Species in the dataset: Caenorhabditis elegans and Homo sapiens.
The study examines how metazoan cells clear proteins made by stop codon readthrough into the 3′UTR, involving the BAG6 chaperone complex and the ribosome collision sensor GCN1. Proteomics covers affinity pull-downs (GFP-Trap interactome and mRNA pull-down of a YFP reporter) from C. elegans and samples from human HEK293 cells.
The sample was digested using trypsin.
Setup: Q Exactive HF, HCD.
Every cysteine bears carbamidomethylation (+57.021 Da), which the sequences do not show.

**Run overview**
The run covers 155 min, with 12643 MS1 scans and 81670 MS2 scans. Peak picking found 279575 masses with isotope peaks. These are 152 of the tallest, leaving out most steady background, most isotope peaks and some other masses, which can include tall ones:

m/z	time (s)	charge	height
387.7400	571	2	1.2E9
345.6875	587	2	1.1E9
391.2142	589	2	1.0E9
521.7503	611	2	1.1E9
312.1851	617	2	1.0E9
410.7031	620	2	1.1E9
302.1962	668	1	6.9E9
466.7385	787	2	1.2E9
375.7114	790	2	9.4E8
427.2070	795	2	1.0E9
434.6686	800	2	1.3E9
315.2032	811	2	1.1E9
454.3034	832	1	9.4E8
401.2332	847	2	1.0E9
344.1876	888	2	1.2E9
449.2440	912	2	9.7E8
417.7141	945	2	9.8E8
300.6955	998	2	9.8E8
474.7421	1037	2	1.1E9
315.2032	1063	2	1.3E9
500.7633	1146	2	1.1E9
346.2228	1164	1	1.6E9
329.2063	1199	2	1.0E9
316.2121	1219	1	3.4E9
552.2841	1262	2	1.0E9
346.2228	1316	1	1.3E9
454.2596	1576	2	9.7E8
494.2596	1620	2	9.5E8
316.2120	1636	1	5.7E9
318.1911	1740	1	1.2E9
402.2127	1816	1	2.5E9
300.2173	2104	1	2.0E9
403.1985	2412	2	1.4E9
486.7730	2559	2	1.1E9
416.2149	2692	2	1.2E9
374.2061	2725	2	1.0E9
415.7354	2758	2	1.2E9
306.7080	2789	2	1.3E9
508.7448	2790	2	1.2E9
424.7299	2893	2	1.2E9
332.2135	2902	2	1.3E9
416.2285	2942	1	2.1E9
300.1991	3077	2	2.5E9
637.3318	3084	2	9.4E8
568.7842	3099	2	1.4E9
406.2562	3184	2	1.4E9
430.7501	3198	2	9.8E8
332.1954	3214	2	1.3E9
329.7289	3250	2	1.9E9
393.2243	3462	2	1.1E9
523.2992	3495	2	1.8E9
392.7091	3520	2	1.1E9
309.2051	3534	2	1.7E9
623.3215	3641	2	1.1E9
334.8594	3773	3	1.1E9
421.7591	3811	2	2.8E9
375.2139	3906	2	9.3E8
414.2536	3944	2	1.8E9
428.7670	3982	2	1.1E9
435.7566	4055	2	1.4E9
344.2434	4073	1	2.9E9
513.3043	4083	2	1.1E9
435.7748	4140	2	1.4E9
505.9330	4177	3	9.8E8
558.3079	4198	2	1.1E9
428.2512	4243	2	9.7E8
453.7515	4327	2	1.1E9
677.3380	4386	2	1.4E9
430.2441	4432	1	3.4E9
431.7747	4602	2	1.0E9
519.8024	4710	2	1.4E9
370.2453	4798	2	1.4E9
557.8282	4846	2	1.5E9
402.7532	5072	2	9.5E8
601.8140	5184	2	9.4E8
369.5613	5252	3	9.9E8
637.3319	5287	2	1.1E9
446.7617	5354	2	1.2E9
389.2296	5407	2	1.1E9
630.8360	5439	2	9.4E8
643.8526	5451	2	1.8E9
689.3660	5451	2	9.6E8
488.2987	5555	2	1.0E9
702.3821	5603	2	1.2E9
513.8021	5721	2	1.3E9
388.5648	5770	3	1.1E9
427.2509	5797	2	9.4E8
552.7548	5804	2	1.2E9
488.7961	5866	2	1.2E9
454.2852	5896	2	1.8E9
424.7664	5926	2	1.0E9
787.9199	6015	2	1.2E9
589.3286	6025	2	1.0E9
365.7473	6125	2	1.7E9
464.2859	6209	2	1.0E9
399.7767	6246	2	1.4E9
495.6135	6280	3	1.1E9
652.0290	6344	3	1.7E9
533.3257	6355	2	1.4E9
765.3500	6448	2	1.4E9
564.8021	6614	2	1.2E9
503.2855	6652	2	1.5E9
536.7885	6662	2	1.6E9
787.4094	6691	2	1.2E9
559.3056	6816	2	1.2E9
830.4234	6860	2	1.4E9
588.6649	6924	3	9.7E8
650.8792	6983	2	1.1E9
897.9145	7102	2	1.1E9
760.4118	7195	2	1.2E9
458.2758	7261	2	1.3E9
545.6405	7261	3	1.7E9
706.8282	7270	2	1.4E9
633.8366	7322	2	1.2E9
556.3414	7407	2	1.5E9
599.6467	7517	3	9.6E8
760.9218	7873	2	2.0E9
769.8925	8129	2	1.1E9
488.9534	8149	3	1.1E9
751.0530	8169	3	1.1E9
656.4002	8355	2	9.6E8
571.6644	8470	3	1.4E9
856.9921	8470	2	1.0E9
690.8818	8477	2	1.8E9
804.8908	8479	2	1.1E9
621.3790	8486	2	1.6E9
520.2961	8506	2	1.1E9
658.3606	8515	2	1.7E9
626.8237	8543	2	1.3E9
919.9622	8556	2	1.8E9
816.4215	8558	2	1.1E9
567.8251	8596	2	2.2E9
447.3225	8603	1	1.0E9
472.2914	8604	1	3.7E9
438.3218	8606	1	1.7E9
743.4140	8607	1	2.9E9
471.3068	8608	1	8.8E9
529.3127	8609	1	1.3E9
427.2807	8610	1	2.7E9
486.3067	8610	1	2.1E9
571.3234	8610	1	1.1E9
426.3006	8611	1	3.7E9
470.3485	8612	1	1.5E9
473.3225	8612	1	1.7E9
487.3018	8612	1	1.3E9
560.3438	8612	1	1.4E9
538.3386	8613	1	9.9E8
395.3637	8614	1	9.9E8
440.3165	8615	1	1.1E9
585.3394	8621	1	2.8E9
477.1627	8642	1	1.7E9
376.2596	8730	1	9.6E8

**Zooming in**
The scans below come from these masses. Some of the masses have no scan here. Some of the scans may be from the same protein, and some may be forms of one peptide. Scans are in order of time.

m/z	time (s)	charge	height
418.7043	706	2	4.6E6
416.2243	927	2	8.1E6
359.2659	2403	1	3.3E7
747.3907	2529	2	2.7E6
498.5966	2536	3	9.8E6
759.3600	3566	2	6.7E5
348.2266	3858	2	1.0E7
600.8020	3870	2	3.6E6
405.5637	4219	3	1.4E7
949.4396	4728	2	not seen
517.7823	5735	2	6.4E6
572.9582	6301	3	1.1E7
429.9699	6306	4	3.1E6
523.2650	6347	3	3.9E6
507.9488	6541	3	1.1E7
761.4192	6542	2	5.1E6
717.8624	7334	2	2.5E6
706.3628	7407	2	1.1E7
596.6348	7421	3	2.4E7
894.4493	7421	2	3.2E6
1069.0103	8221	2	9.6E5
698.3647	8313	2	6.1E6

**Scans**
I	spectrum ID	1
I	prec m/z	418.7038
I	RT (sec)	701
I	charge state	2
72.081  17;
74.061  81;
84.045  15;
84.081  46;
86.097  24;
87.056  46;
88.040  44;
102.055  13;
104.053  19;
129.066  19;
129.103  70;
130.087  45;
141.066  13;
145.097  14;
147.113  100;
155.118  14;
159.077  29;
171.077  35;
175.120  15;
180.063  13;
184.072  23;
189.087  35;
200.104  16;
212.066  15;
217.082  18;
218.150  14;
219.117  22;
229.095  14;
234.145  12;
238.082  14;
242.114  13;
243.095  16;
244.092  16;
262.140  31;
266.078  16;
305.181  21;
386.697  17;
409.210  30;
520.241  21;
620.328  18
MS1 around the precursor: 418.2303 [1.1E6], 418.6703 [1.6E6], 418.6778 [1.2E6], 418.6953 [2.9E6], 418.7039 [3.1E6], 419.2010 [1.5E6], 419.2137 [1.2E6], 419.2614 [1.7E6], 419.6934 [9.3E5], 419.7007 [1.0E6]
Fragment ions:
  74.061 a1
  84.081 immonium K-NH3
  86.097 immonium L/I
  88.040 immonium D
  129.103 y1-H2O
  130.087 y1-NH3
  147.113 y1
  189.087 a2
  217.082 b2
  218.150 y2
  305.181 y3
  620.328 y6
Candidates, best first:
  TDSDLSAK 65%
Protein: GOLD domain-containing protein (tmed-1, Q21336), if the peptide is right

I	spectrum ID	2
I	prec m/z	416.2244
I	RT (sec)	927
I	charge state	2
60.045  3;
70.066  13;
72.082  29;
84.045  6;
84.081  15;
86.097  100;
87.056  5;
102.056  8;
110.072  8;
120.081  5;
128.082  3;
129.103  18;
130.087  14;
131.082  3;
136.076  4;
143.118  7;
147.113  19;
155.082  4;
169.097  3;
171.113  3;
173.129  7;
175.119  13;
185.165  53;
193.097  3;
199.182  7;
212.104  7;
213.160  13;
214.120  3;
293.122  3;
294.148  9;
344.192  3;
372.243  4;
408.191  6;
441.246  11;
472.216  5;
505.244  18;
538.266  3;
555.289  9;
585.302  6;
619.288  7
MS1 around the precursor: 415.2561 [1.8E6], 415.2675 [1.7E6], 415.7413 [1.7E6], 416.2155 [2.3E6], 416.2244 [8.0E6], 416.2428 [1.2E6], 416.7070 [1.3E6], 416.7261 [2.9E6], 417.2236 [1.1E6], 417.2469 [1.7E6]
Fragment ions:
  70.066 immonium P
  72.082 immonium V
  84.081 immonium K-NH3
  86.097 immonium L/I
  87.056 immonium N
  129.103 y1-H2O
  130.087 y1-NH3
  147.113 y1
  185.165 a2
  212.104 int. NP
  213.160 b2
  214.120 int. VN
  294.148 y2
  344.192 y3-CH4SO
  408.191 y3
  441.246 y4-CH4SO
  505.244 y4
  555.289 y5-CH4SO
  619.288 y5
Candidates, best first:
  IVNPNM(ox)K 99%
Protein: Piwi domain-containing protein (csr-1, H2KZD5)

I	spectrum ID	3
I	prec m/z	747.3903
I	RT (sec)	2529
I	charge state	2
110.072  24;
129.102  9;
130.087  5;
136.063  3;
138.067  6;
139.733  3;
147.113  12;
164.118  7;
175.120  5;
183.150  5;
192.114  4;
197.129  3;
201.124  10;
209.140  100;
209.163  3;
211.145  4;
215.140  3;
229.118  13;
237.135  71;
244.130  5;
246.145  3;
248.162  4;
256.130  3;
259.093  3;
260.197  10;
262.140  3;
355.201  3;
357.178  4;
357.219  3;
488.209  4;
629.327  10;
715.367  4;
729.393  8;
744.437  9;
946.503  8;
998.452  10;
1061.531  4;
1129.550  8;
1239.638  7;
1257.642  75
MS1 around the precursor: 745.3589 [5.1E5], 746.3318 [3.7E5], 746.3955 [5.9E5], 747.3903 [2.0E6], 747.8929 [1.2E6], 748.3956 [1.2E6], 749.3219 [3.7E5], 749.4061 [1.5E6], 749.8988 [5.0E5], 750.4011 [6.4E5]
Fragment ions:
  110.072 immonium H
  129.102 y1-H2O
  130.087 y1-NH3
  147.113 y1
  197.129 int. VP
  201.124 int. DL-CO
  209.140 a2
  229.118 int. DL
  237.135 b2
  260.197 y2
  629.327 y11(2+)
  744.437 y6
  946.503 y8
  1061.531 y9
  1239.638 y11-H2O
  1257.642 y11
Candidates, best first:
  HVPVDSDNRVDLK 98%
Protein: Sphingosine-1-phosphate lyase (spl-1, Q9Y194)

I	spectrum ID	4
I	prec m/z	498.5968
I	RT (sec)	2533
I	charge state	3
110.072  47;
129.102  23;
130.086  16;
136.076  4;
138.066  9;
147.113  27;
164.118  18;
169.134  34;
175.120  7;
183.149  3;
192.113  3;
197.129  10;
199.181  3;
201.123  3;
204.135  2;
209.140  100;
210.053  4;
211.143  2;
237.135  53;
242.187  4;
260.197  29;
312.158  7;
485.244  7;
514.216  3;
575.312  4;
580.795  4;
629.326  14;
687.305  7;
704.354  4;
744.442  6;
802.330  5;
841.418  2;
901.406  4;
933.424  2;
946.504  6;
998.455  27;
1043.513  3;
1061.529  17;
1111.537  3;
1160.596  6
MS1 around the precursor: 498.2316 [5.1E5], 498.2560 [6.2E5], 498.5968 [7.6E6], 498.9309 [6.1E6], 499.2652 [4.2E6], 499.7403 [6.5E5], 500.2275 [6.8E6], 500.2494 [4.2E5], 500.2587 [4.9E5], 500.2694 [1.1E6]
The same neutral mass as scan 3, at another charge and at about the same time. The peaks in common include that scan's b2, y1, y2, y6, y8, y9 and y11(2+).
Fragment ions:
  110.072 immonium H
  129.102 y1-H2O
  130.086 y1-NH3
  147.113 y1
  169.134 int. VP-CO
  197.129 int. VP
  209.140 a2
  237.135 b2
  242.187 y2-H2O
  260.197 y2
  312.158 int. PVD
  485.244 int. DNRV
  514.216 int. PVDSD
  580.795 y10(2+)
  629.326 y11(2+)
  744.442 y6
  946.504 y8
  1043.513 y9-H2O
  1061.529 y9
  1160.596 y10
Candidates, best first:
  HVPVDSDNRVDLK 99%
Protein: Sphingosine-1-phosphate lyase (spl-1, Q9Y194)

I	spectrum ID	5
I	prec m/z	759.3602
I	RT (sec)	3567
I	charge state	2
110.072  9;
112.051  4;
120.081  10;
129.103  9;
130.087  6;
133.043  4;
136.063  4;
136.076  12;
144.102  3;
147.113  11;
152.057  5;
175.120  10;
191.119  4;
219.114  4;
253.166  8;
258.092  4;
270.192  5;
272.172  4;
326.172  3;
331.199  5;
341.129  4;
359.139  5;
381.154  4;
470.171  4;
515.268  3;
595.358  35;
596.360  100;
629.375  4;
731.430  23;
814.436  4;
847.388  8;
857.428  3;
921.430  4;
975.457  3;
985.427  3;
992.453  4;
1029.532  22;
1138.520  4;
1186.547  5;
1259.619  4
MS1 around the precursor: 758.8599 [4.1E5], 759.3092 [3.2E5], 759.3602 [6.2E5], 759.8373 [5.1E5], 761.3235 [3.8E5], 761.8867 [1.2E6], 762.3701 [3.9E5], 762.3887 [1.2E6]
Fragment ions:
  133.043 a1
  175.120 y1
  258.092 b2
  270.192 y2-H2O
  341.129 b3-H2O
  359.139 b3
  470.171 b4-H2O
  515.268 y9(2+)
  629.375 y5
  1029.532 y9
  1259.619 y11
Candidates, best first:
  CPTEPTSDNNIIR selected as M+1 85%
Protein: Probable glycerol-3-phosphate acyltransferase, mitochondrial (acl-6, Q22949)

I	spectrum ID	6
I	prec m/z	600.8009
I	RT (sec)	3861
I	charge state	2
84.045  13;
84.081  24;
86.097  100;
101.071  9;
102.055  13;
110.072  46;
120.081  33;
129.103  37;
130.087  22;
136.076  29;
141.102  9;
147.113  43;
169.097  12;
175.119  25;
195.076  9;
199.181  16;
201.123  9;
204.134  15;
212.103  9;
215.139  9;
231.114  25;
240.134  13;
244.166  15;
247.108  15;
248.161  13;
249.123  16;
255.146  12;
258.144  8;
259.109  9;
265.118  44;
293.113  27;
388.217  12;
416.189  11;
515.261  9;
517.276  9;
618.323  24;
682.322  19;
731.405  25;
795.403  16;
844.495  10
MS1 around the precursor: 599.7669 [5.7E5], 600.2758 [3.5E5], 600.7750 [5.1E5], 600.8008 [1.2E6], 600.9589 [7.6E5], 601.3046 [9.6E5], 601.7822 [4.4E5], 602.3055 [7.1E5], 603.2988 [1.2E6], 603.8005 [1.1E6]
Fragment ions:
  84.045 immonium E-H2O
  86.097 immonium L/I
  102.055 a1
  136.076 immonium Y
  175.119 y1
  265.118 a2
  293.113 b2
  517.276 y5-CH4SO
  618.323 y6-CH4SO
  682.322 y6
  731.405 y7-CH4SO
  795.403 y7
  844.495 y8-CH4SO
Candidates, best first:
  EYILTTM(ox)SAR 90%
Protein: Piwi domain-containing protein (csr-1, H2KZD5)

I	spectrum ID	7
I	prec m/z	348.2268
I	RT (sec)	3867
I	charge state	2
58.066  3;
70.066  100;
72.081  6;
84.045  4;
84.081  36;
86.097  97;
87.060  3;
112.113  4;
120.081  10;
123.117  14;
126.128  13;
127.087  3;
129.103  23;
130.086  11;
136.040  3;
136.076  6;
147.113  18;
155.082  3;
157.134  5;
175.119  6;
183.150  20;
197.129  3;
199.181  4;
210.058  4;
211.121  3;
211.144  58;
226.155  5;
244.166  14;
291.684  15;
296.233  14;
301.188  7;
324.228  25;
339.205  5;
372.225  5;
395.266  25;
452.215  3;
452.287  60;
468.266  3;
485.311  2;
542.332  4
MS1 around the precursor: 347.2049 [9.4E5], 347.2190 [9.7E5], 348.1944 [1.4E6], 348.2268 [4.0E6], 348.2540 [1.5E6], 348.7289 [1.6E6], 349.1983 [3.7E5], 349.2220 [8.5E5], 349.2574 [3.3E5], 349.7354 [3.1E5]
Fragment ions:
  70.066 immonium P
  84.081 immonium K-NH3
  86.097 immonium L/I
  127.087 int. PG-CO
  129.103 y1-H2O
  130.086 y1-NH3
  147.113 y1
  155.082 int. PG
  183.150 a2
  211.144 b2
  291.684 y6(2+)
  296.233 a3
  301.188 y3
  324.228 b3
  339.205 int. LAPG
  372.225 y4
  395.266 b4
  485.311 y5
Candidates, best first:
  IPLAPGK 65%
  IPLAGPK 5%
Protein: Nuclear hormone receptor family member nhr-59 (nhr-59, Q9TXJ1), if the peptide is right

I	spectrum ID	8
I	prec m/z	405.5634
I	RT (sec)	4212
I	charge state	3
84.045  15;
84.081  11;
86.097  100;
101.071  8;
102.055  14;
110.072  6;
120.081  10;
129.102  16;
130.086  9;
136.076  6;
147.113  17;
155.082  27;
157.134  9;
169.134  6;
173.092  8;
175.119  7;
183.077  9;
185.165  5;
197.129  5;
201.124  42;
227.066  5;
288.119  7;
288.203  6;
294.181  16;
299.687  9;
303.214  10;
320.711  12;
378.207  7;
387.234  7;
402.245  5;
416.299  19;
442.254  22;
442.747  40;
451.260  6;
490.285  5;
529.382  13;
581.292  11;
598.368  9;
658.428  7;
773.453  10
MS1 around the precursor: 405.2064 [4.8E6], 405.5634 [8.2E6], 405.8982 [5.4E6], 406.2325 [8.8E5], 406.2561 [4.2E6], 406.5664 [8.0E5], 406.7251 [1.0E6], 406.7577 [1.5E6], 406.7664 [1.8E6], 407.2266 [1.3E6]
Fragment ions:
  84.045 immonium E-H2O
  84.081 immonium K-NH3
  86.097 immonium L/I
  101.071 immonium Q
  102.055 a1
  129.102 y1-H2O
  130.086 y1-NH3
  147.113 y1
  173.092 a2
  183.077 b2-H2O
  303.214 y2
  320.711 y5-H2O(2+)
  387.234 y6(2+)
  416.299 y3
  442.254 y7-H2O(2+)
  442.747 y7-NH3(2+)
  451.260 y7(2+)
  529.382 y4
  658.428 y5
  773.453 y6
Candidates, best first:
  EAIQDEILRK 99%
Protein: Piwi domain-containing protein (csr-1, H2KZD5)

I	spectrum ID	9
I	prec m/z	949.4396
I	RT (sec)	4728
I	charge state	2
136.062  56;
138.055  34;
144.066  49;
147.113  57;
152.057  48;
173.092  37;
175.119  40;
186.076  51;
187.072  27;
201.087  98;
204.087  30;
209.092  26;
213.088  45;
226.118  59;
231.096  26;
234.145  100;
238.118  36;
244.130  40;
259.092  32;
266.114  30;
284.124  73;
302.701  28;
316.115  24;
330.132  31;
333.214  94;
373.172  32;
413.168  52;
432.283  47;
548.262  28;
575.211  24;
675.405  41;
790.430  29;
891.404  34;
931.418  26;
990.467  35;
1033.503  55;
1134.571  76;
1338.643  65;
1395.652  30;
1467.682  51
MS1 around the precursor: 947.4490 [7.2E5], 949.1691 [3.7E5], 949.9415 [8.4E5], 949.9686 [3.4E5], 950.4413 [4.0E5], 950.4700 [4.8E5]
Fragment ions:
  147.113 y1
  173.092 int. TA
  187.072 int. EG
  201.087 int. AE
  213.088 b2-H2O
  226.118 int. GSV-H2O
  231.096 b2
  234.145 y2
  244.130 int. GSV
  259.092 int. EE
  284.124 b3-H2O
  316.115 int. EEG
  333.214 y3
  413.168 b4-H2O
  432.283 y4
  675.405 y7
  790.430 y8
  1033.503 y10
  1134.571 y11
  1338.643 y13
  1467.682 y14
Candidates, best first:
  ETAEEGFTNEDGSVVVSK 99%
Protein: AO13 ankyrin (unc-44, Q17343)

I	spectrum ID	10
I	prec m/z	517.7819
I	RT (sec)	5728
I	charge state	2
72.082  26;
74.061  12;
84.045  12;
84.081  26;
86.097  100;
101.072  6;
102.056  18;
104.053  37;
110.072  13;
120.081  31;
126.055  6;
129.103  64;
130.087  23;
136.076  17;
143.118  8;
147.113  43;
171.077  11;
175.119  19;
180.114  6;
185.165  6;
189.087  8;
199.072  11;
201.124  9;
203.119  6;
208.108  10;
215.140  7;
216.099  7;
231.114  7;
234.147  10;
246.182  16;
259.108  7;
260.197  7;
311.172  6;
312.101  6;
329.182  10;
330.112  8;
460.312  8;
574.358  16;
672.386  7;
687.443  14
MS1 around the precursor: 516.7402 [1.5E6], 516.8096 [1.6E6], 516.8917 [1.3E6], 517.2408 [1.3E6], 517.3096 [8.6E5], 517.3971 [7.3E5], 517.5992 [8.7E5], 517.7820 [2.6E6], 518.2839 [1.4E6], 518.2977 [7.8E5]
Fragment ions:
  72.082 immonium V
  74.061 immonium T
  84.045 immonium E-H2O
  84.081 immonium K-NH3
  86.097 immonium L/I
  102.056 a1
  104.053 immonium M
  129.103 y1-H2O
  130.087 y1-NH3
  147.113 y1
  189.087 a2
  199.072 b2-H2O
  215.140 int. TL
  216.099 int. NT
  246.182 y2
  311.172 int. LNT-H2O
  329.182 int. LNT
  330.112 b3-H2O
  460.312 y4
  574.358 y5
  687.443 y6
Candidates, best first:
  ESMLNTLVK 99%
Protein: ATP synthase subunit a (atp-6, P24888)

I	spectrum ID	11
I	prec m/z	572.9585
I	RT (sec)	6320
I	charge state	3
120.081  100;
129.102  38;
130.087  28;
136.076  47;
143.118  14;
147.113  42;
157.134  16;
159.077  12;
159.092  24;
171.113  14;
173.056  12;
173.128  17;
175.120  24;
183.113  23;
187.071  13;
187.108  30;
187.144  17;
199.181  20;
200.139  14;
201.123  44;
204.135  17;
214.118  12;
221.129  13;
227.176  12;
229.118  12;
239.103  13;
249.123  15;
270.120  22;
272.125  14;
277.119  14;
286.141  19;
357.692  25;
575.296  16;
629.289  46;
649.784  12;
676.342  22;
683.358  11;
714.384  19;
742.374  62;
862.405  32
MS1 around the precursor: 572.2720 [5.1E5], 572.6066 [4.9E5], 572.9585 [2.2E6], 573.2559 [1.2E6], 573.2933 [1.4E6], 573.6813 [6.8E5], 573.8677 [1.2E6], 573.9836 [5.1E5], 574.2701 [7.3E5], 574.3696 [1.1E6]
Fragment ions:
  120.081 immonium F
  129.102 y1-H2O
  130.087 y1-NH3
  143.118 int. IG-CO
  147.113 y1
  159.077 int. GE-CO
  171.113 int. IG
  187.071 int. GE
  199.181 int. LI-CO
  201.123 a2
  227.176 int. LI
  229.118 b2
  249.123 b4-NH3(2+)
  575.296 y5
  629.289 b5
  676.342 y6
  714.384 a6
  742.374 b6
  862.405 y8
Candidates, best first:
  DLERDLIGETSGHFK 99%
Protein: Annexin (nex-2, Q27512)

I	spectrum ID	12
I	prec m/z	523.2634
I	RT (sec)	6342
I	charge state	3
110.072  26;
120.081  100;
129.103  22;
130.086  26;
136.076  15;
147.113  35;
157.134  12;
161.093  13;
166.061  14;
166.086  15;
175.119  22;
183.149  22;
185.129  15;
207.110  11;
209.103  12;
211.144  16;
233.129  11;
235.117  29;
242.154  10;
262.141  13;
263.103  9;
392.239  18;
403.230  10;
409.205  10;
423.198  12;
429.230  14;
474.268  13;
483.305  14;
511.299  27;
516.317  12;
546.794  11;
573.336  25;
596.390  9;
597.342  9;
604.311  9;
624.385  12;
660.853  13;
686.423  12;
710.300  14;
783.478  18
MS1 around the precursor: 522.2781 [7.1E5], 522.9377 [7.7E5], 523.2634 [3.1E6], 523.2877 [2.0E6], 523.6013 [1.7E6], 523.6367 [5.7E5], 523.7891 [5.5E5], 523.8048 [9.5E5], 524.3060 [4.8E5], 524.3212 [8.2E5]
Fragment ions:
  120.081 immonium F
  129.103 y1-H2O
  130.086 y1-NH3
  147.113 y1
  262.141 y2
  409.205 y3
  483.305 a5
  511.299 b5
  596.390 a6
  624.385 b6
  710.300 y6
Candidates, best first:
  ASRPVLSFDDAFDK 90%
Protein: Ribosome biogenesis protein BRX1 homolog (K12H4.3, P34524)
Another precursor seems to contribute: FDPLVEAVR [z=2] - y1 175.119, b2 263.103, y4 474.268, y5 573.336, y6 686.423, y7 783.478

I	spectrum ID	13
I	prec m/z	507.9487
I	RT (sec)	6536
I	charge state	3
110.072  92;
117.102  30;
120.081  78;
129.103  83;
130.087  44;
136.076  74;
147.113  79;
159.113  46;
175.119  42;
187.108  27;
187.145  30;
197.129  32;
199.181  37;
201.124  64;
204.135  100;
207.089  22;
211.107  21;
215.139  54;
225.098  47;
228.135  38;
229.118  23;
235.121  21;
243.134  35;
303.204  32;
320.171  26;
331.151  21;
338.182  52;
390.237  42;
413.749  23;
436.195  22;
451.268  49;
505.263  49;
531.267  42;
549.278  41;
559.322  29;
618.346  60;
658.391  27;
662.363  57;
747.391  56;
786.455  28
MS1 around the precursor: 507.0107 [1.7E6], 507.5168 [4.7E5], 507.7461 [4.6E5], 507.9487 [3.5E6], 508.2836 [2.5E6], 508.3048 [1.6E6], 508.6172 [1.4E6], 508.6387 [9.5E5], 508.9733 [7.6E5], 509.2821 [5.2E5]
Fragment ions:
  110.072 immonium H
  129.103 y1-H2O
  130.087 y1-NH3
  147.113 y1
  187.108 y2-NH3
  201.124 int. SI
  204.135 y2
  207.089 int. HS-H2O
  215.139 int. IE-CO
  225.098 int. HS
  229.118 int. LD
  235.121 int. PH
  243.134 int. IE
  303.204 y3
  320.171 int. HSI-H2O
  331.151 b3-H2O
  338.182 int. HSI
  390.237 y4
  436.195 b4
  451.268 int. HSII
  505.263 y5
  531.267 b5-H2O
  549.278 b5
  618.346 y6
  662.363 b6
  747.391 y7
Candidates, best first:
  NPHSIIIELDSVGK 99%
Protein: Strictosidine synthase conserved region domain-containing protein (CELE_F57C2.5, O62265)

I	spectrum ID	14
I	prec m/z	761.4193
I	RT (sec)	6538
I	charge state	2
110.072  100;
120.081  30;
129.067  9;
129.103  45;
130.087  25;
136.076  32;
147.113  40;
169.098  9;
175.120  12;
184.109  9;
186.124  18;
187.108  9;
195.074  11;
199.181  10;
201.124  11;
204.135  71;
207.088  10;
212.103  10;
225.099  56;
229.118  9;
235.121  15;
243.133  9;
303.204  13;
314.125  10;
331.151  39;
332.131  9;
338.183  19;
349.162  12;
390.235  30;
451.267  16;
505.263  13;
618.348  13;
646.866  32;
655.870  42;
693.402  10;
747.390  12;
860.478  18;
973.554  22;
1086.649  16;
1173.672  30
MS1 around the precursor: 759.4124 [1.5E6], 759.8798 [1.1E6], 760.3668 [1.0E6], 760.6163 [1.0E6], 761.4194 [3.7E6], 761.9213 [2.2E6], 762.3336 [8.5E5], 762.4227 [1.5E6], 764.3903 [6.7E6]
Same neutral mass as scan 13, at another charge and at about the same time. The peaks in common include scan 13's y1, y2, y3, y4, y5, y6 and y7.
Fragment ions:
  110.072 immonium H
  129.103 y1-H2O
  130.087 y1-NH3
  147.113 y1
  184.109 a2
  186.124 y2-H2O
  187.108 y2-NH3
  195.074 b2-NH3
  201.124 int. SI
  204.135 y2
  207.088 int. HS-H2O
  212.103 b2
  225.099 int. HS
  229.118 int. LD
  235.121 int. PH
  243.133 int. IE
  303.204 y3
  331.151 b3-H2O
  332.131 b3-NH3
  338.183 int. HSI
  349.162 b3
  390.235 y4
  451.267 int. HSII
  505.263 y5
  618.348 y6
  646.866 y12-H2O(2+)
  655.870 y12(2+)
  747.390 y7
  860.478 y8
  973.554 y9
  1086.649 y10
  1173.672 y11
Candidates, best first:
  NPHSIIIELDSVGK 99%
Protein: Strictosidine synthase conserved region domain-containing protein (CELE_F57C2.5, O62265)

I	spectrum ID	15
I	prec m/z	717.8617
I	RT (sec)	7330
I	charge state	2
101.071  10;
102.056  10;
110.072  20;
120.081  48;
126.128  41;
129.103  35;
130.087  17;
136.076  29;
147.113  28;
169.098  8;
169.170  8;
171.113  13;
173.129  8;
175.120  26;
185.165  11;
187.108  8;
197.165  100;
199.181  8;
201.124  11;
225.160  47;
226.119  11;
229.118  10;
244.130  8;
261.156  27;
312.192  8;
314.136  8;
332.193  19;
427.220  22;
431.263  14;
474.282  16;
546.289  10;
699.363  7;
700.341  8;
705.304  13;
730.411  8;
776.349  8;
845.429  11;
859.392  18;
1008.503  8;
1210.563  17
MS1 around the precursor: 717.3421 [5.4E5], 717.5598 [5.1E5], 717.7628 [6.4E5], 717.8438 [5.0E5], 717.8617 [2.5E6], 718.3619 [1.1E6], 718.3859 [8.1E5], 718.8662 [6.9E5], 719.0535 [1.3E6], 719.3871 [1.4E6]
Fragment ions:
  129.103 y1-H2O
  130.087 y1-NH3
  136.076 immonium Y
  147.113 y1
  244.130 y2-NH3
  261.156 y2
  312.192 b3
  332.193 y3
  427.220 b4
  431.263 y4
  546.289 y5
  705.304 b6
  730.411 y7
  776.349 b7
  1008.503 y9
Candidates, best first:
  (+26)-LTADYDALDVANK 90%
Protein: Large ribosomal subunit protein uL23A (rpl-23A.1, P48162)

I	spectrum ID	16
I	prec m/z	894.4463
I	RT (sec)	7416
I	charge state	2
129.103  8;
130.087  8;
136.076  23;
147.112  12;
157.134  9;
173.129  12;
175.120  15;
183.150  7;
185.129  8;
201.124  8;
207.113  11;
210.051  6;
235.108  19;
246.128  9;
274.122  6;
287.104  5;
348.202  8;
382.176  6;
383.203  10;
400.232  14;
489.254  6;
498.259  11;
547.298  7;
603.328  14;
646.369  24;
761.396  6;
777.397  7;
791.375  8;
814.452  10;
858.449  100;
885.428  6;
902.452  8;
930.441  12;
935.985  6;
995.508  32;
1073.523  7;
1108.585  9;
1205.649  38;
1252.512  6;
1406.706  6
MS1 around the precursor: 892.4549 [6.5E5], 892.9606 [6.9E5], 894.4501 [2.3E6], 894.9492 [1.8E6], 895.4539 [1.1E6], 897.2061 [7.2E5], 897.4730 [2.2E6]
Fragment ions:
  136.076 immonium Y
  175.120 y1
  207.113 a2
  235.108 b2
  348.202 int. PLH
  382.176 b3
  383.203 y4-NH3
  400.232 y4
  489.254 y9-H2O(2+)
  498.259 y9(2+)
  547.298 y5
  603.328 y11(2+)
  646.369 y6
  761.396 y7
  777.397 y14(2+)
  858.449 y8
  885.428 precursor-H2O(2+)
  902.452 a8
  930.441 b8
  995.508 y9
  1108.585 y10
  1205.649 y11
  1406.706 y13
Candidates, best first:
  YAFSNPLHPDVFPGAR 99%
Protein: Sphingosine-1-phosphate lyase (spl-1, Q9Y194)

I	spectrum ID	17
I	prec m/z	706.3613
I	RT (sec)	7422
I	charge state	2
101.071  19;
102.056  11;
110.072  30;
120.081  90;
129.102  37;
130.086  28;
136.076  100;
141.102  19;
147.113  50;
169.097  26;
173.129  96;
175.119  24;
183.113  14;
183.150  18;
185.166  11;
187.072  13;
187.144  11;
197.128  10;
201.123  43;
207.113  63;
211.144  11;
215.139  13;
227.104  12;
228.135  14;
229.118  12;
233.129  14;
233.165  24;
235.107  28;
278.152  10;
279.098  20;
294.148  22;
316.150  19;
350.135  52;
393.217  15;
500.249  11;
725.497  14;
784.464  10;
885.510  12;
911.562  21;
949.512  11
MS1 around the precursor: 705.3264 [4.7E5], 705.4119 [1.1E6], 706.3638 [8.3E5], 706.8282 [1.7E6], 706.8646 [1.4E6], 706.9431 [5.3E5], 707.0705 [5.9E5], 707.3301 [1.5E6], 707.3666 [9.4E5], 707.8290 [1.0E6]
Fragment ions:
  129.102 y1-H2O
  130.086 y1-NH3
  136.076 immonium Y
  147.113 y1
  207.113 a2
  235.107 b2
  294.148 y2
  350.135 b3
  393.217 y3
  885.510 y8-CH4SO
  949.512 y8
Candidates, best first:
  AYDLTLDNIVM(ox)K 99%
Protein: Piwi domain-containing protein (csr-1, H2KZD5)

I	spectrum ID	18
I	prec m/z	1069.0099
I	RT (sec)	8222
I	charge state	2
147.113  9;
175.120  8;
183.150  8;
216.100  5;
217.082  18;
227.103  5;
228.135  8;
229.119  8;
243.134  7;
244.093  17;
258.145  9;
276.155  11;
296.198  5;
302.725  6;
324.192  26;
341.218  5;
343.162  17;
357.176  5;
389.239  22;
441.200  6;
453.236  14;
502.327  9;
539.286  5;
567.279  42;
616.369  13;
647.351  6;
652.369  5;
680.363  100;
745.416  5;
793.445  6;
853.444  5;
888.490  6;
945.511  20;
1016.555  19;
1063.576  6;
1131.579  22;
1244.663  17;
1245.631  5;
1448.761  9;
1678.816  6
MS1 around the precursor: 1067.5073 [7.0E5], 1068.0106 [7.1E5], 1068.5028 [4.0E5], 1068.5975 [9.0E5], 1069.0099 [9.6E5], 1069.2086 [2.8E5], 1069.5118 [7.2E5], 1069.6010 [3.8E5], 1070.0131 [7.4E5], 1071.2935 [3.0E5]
Fragment ions:
  175.120 y1
  217.082 b2
  244.093 int. DAG
  357.176 int. LDAG
  441.200 b4-H2O
  647.351 y6
  888.490 y9
  945.511 y10
  1016.555 y11
  1131.579 y12
  1244.663 y13
  1448.761 y15
  1678.816 y17
Candidates, best first:
  SEIEDDGFLDAGGALNSGTLR 99%
Protein: Probable glycerol-3-phosphate acyltransferase, mitochondrial (acl-6, Q22949)

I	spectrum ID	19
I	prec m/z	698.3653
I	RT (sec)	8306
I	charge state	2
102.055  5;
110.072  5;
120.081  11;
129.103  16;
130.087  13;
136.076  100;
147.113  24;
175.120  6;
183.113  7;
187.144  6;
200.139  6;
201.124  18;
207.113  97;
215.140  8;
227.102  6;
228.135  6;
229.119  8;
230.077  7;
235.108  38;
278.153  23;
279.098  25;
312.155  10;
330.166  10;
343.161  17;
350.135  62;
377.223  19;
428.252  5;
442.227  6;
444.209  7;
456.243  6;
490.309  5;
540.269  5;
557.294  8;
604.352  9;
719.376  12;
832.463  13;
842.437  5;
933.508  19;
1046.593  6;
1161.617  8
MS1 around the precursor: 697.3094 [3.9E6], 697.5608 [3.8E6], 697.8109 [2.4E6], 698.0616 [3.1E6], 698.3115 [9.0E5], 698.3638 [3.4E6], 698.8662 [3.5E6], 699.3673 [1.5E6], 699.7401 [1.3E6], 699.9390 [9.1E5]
Compared with scan 17, the neutral mass is about 15.99 Da lighter. The peaks in common include scan 17's b2, b3 and y1. Shifted by that mass: scan 17's y2 to 278.153, y3 to 377.223, y8 to 933.508.
Fragment ions:
  129.103 y1-H2O
  130.087 y1-NH3
  136.076 immonium Y
  147.113 y1
  187.144 int. LT-CO
  200.139 int. NI-CO
  201.124 int. DL-CO
  207.113 a2
  215.140 int. LT
  228.135 int. NI
  229.119 int. DL
  230.077 int. DN
  235.108 b2
  278.153 y2
  279.098 int. YD
  312.155 int. DLT-H2O
  330.166 int. DLT
  343.161 int. LDN
  350.135 b3
  377.223 y3
  442.227 int. DNIV
  444.209 int. TLDN
  456.243 int. LDNI
  490.309 y4
  604.352 y5
  719.376 y6
  832.463 y7
  933.508 y8
  1046.593 y9
  1161.617 y10
Candidates, best first:
  AYDLTLDNIVMK 99%
Protein: Piwi domain-containing protein (csr-1, H2KZD5)

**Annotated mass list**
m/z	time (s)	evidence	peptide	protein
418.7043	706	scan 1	TDSDLSAK (uncertain)	tmed-1, if the peptide is right
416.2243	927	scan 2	IVNPNM(ox)K	csr-1
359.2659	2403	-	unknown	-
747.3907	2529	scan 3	HVPVDSDNRVDLK	spl-1
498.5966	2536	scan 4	HVPVDSDNRVDLK	spl-1
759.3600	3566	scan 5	CPTEPTSDNNIIR selected as M+1	acl-6
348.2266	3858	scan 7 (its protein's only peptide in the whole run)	IPLAPGK (uncertain)	nhr-59, if the peptide is right (rests on one peptide)
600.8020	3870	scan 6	EYILTTM(ox)SAR	csr-1
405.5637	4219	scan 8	EAIQDEILRK	csr-1
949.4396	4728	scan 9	ETAEEGFTNEDGSVVVSK	unc-44
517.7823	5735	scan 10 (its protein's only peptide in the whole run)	ESMLNTLVK	atp-6 (rests on one peptide)
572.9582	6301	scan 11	DLERDLIGETSGHFK	nex-2
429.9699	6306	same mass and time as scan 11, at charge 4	DLERDLIGETSGHFK	nex-2
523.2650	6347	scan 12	ASRPVLSFDDAFDK	K12H4.3
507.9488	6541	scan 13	NPHSIIIELDSVGK	Strictosidine synthase conserved region domain-containing protein (O62265)
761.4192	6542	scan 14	NPHSIIIELDSVGK	Strictosidine synthase conserved region domain-containing protein (O62265)
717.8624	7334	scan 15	(+26)-LTADYDALDVANK	rpl-23A.1
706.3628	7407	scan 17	AYDLTLDNIVM(ox)K	csr-1
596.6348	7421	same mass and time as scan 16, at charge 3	YAFSNPLHPDVFPGAR	spl-1
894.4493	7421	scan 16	YAFSNPLHPDVFPGAR	spl-1
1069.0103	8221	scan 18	SEIEDDGFLDAGGALNSGTLR	acl-6
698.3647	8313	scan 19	AYDLTLDNIVMK	csr-1

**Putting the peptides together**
- Scans 2, 6, 8, 17 and 19: 4 peptides of Piwi domain-containing protein (csr-1, H2KZD5). These scans cover residues 203-212, 413-419, 726-737 and 811-820 of its 1030 residues.
- Scans 3, 4 and 16: 2 peptides of Sphingosine-1-phosphate lyase (spl-1, Q9Y194). These scans cover residues 162-177 and 253-265 of its 552 residues.
- Scans 5 and 18: 2 peptides of Probable glycerol-3-phosphate acyltransferase, mitochondrial (acl-6, Q22949). These scans cover residues 580-600 and 636-648 of its 718 residues.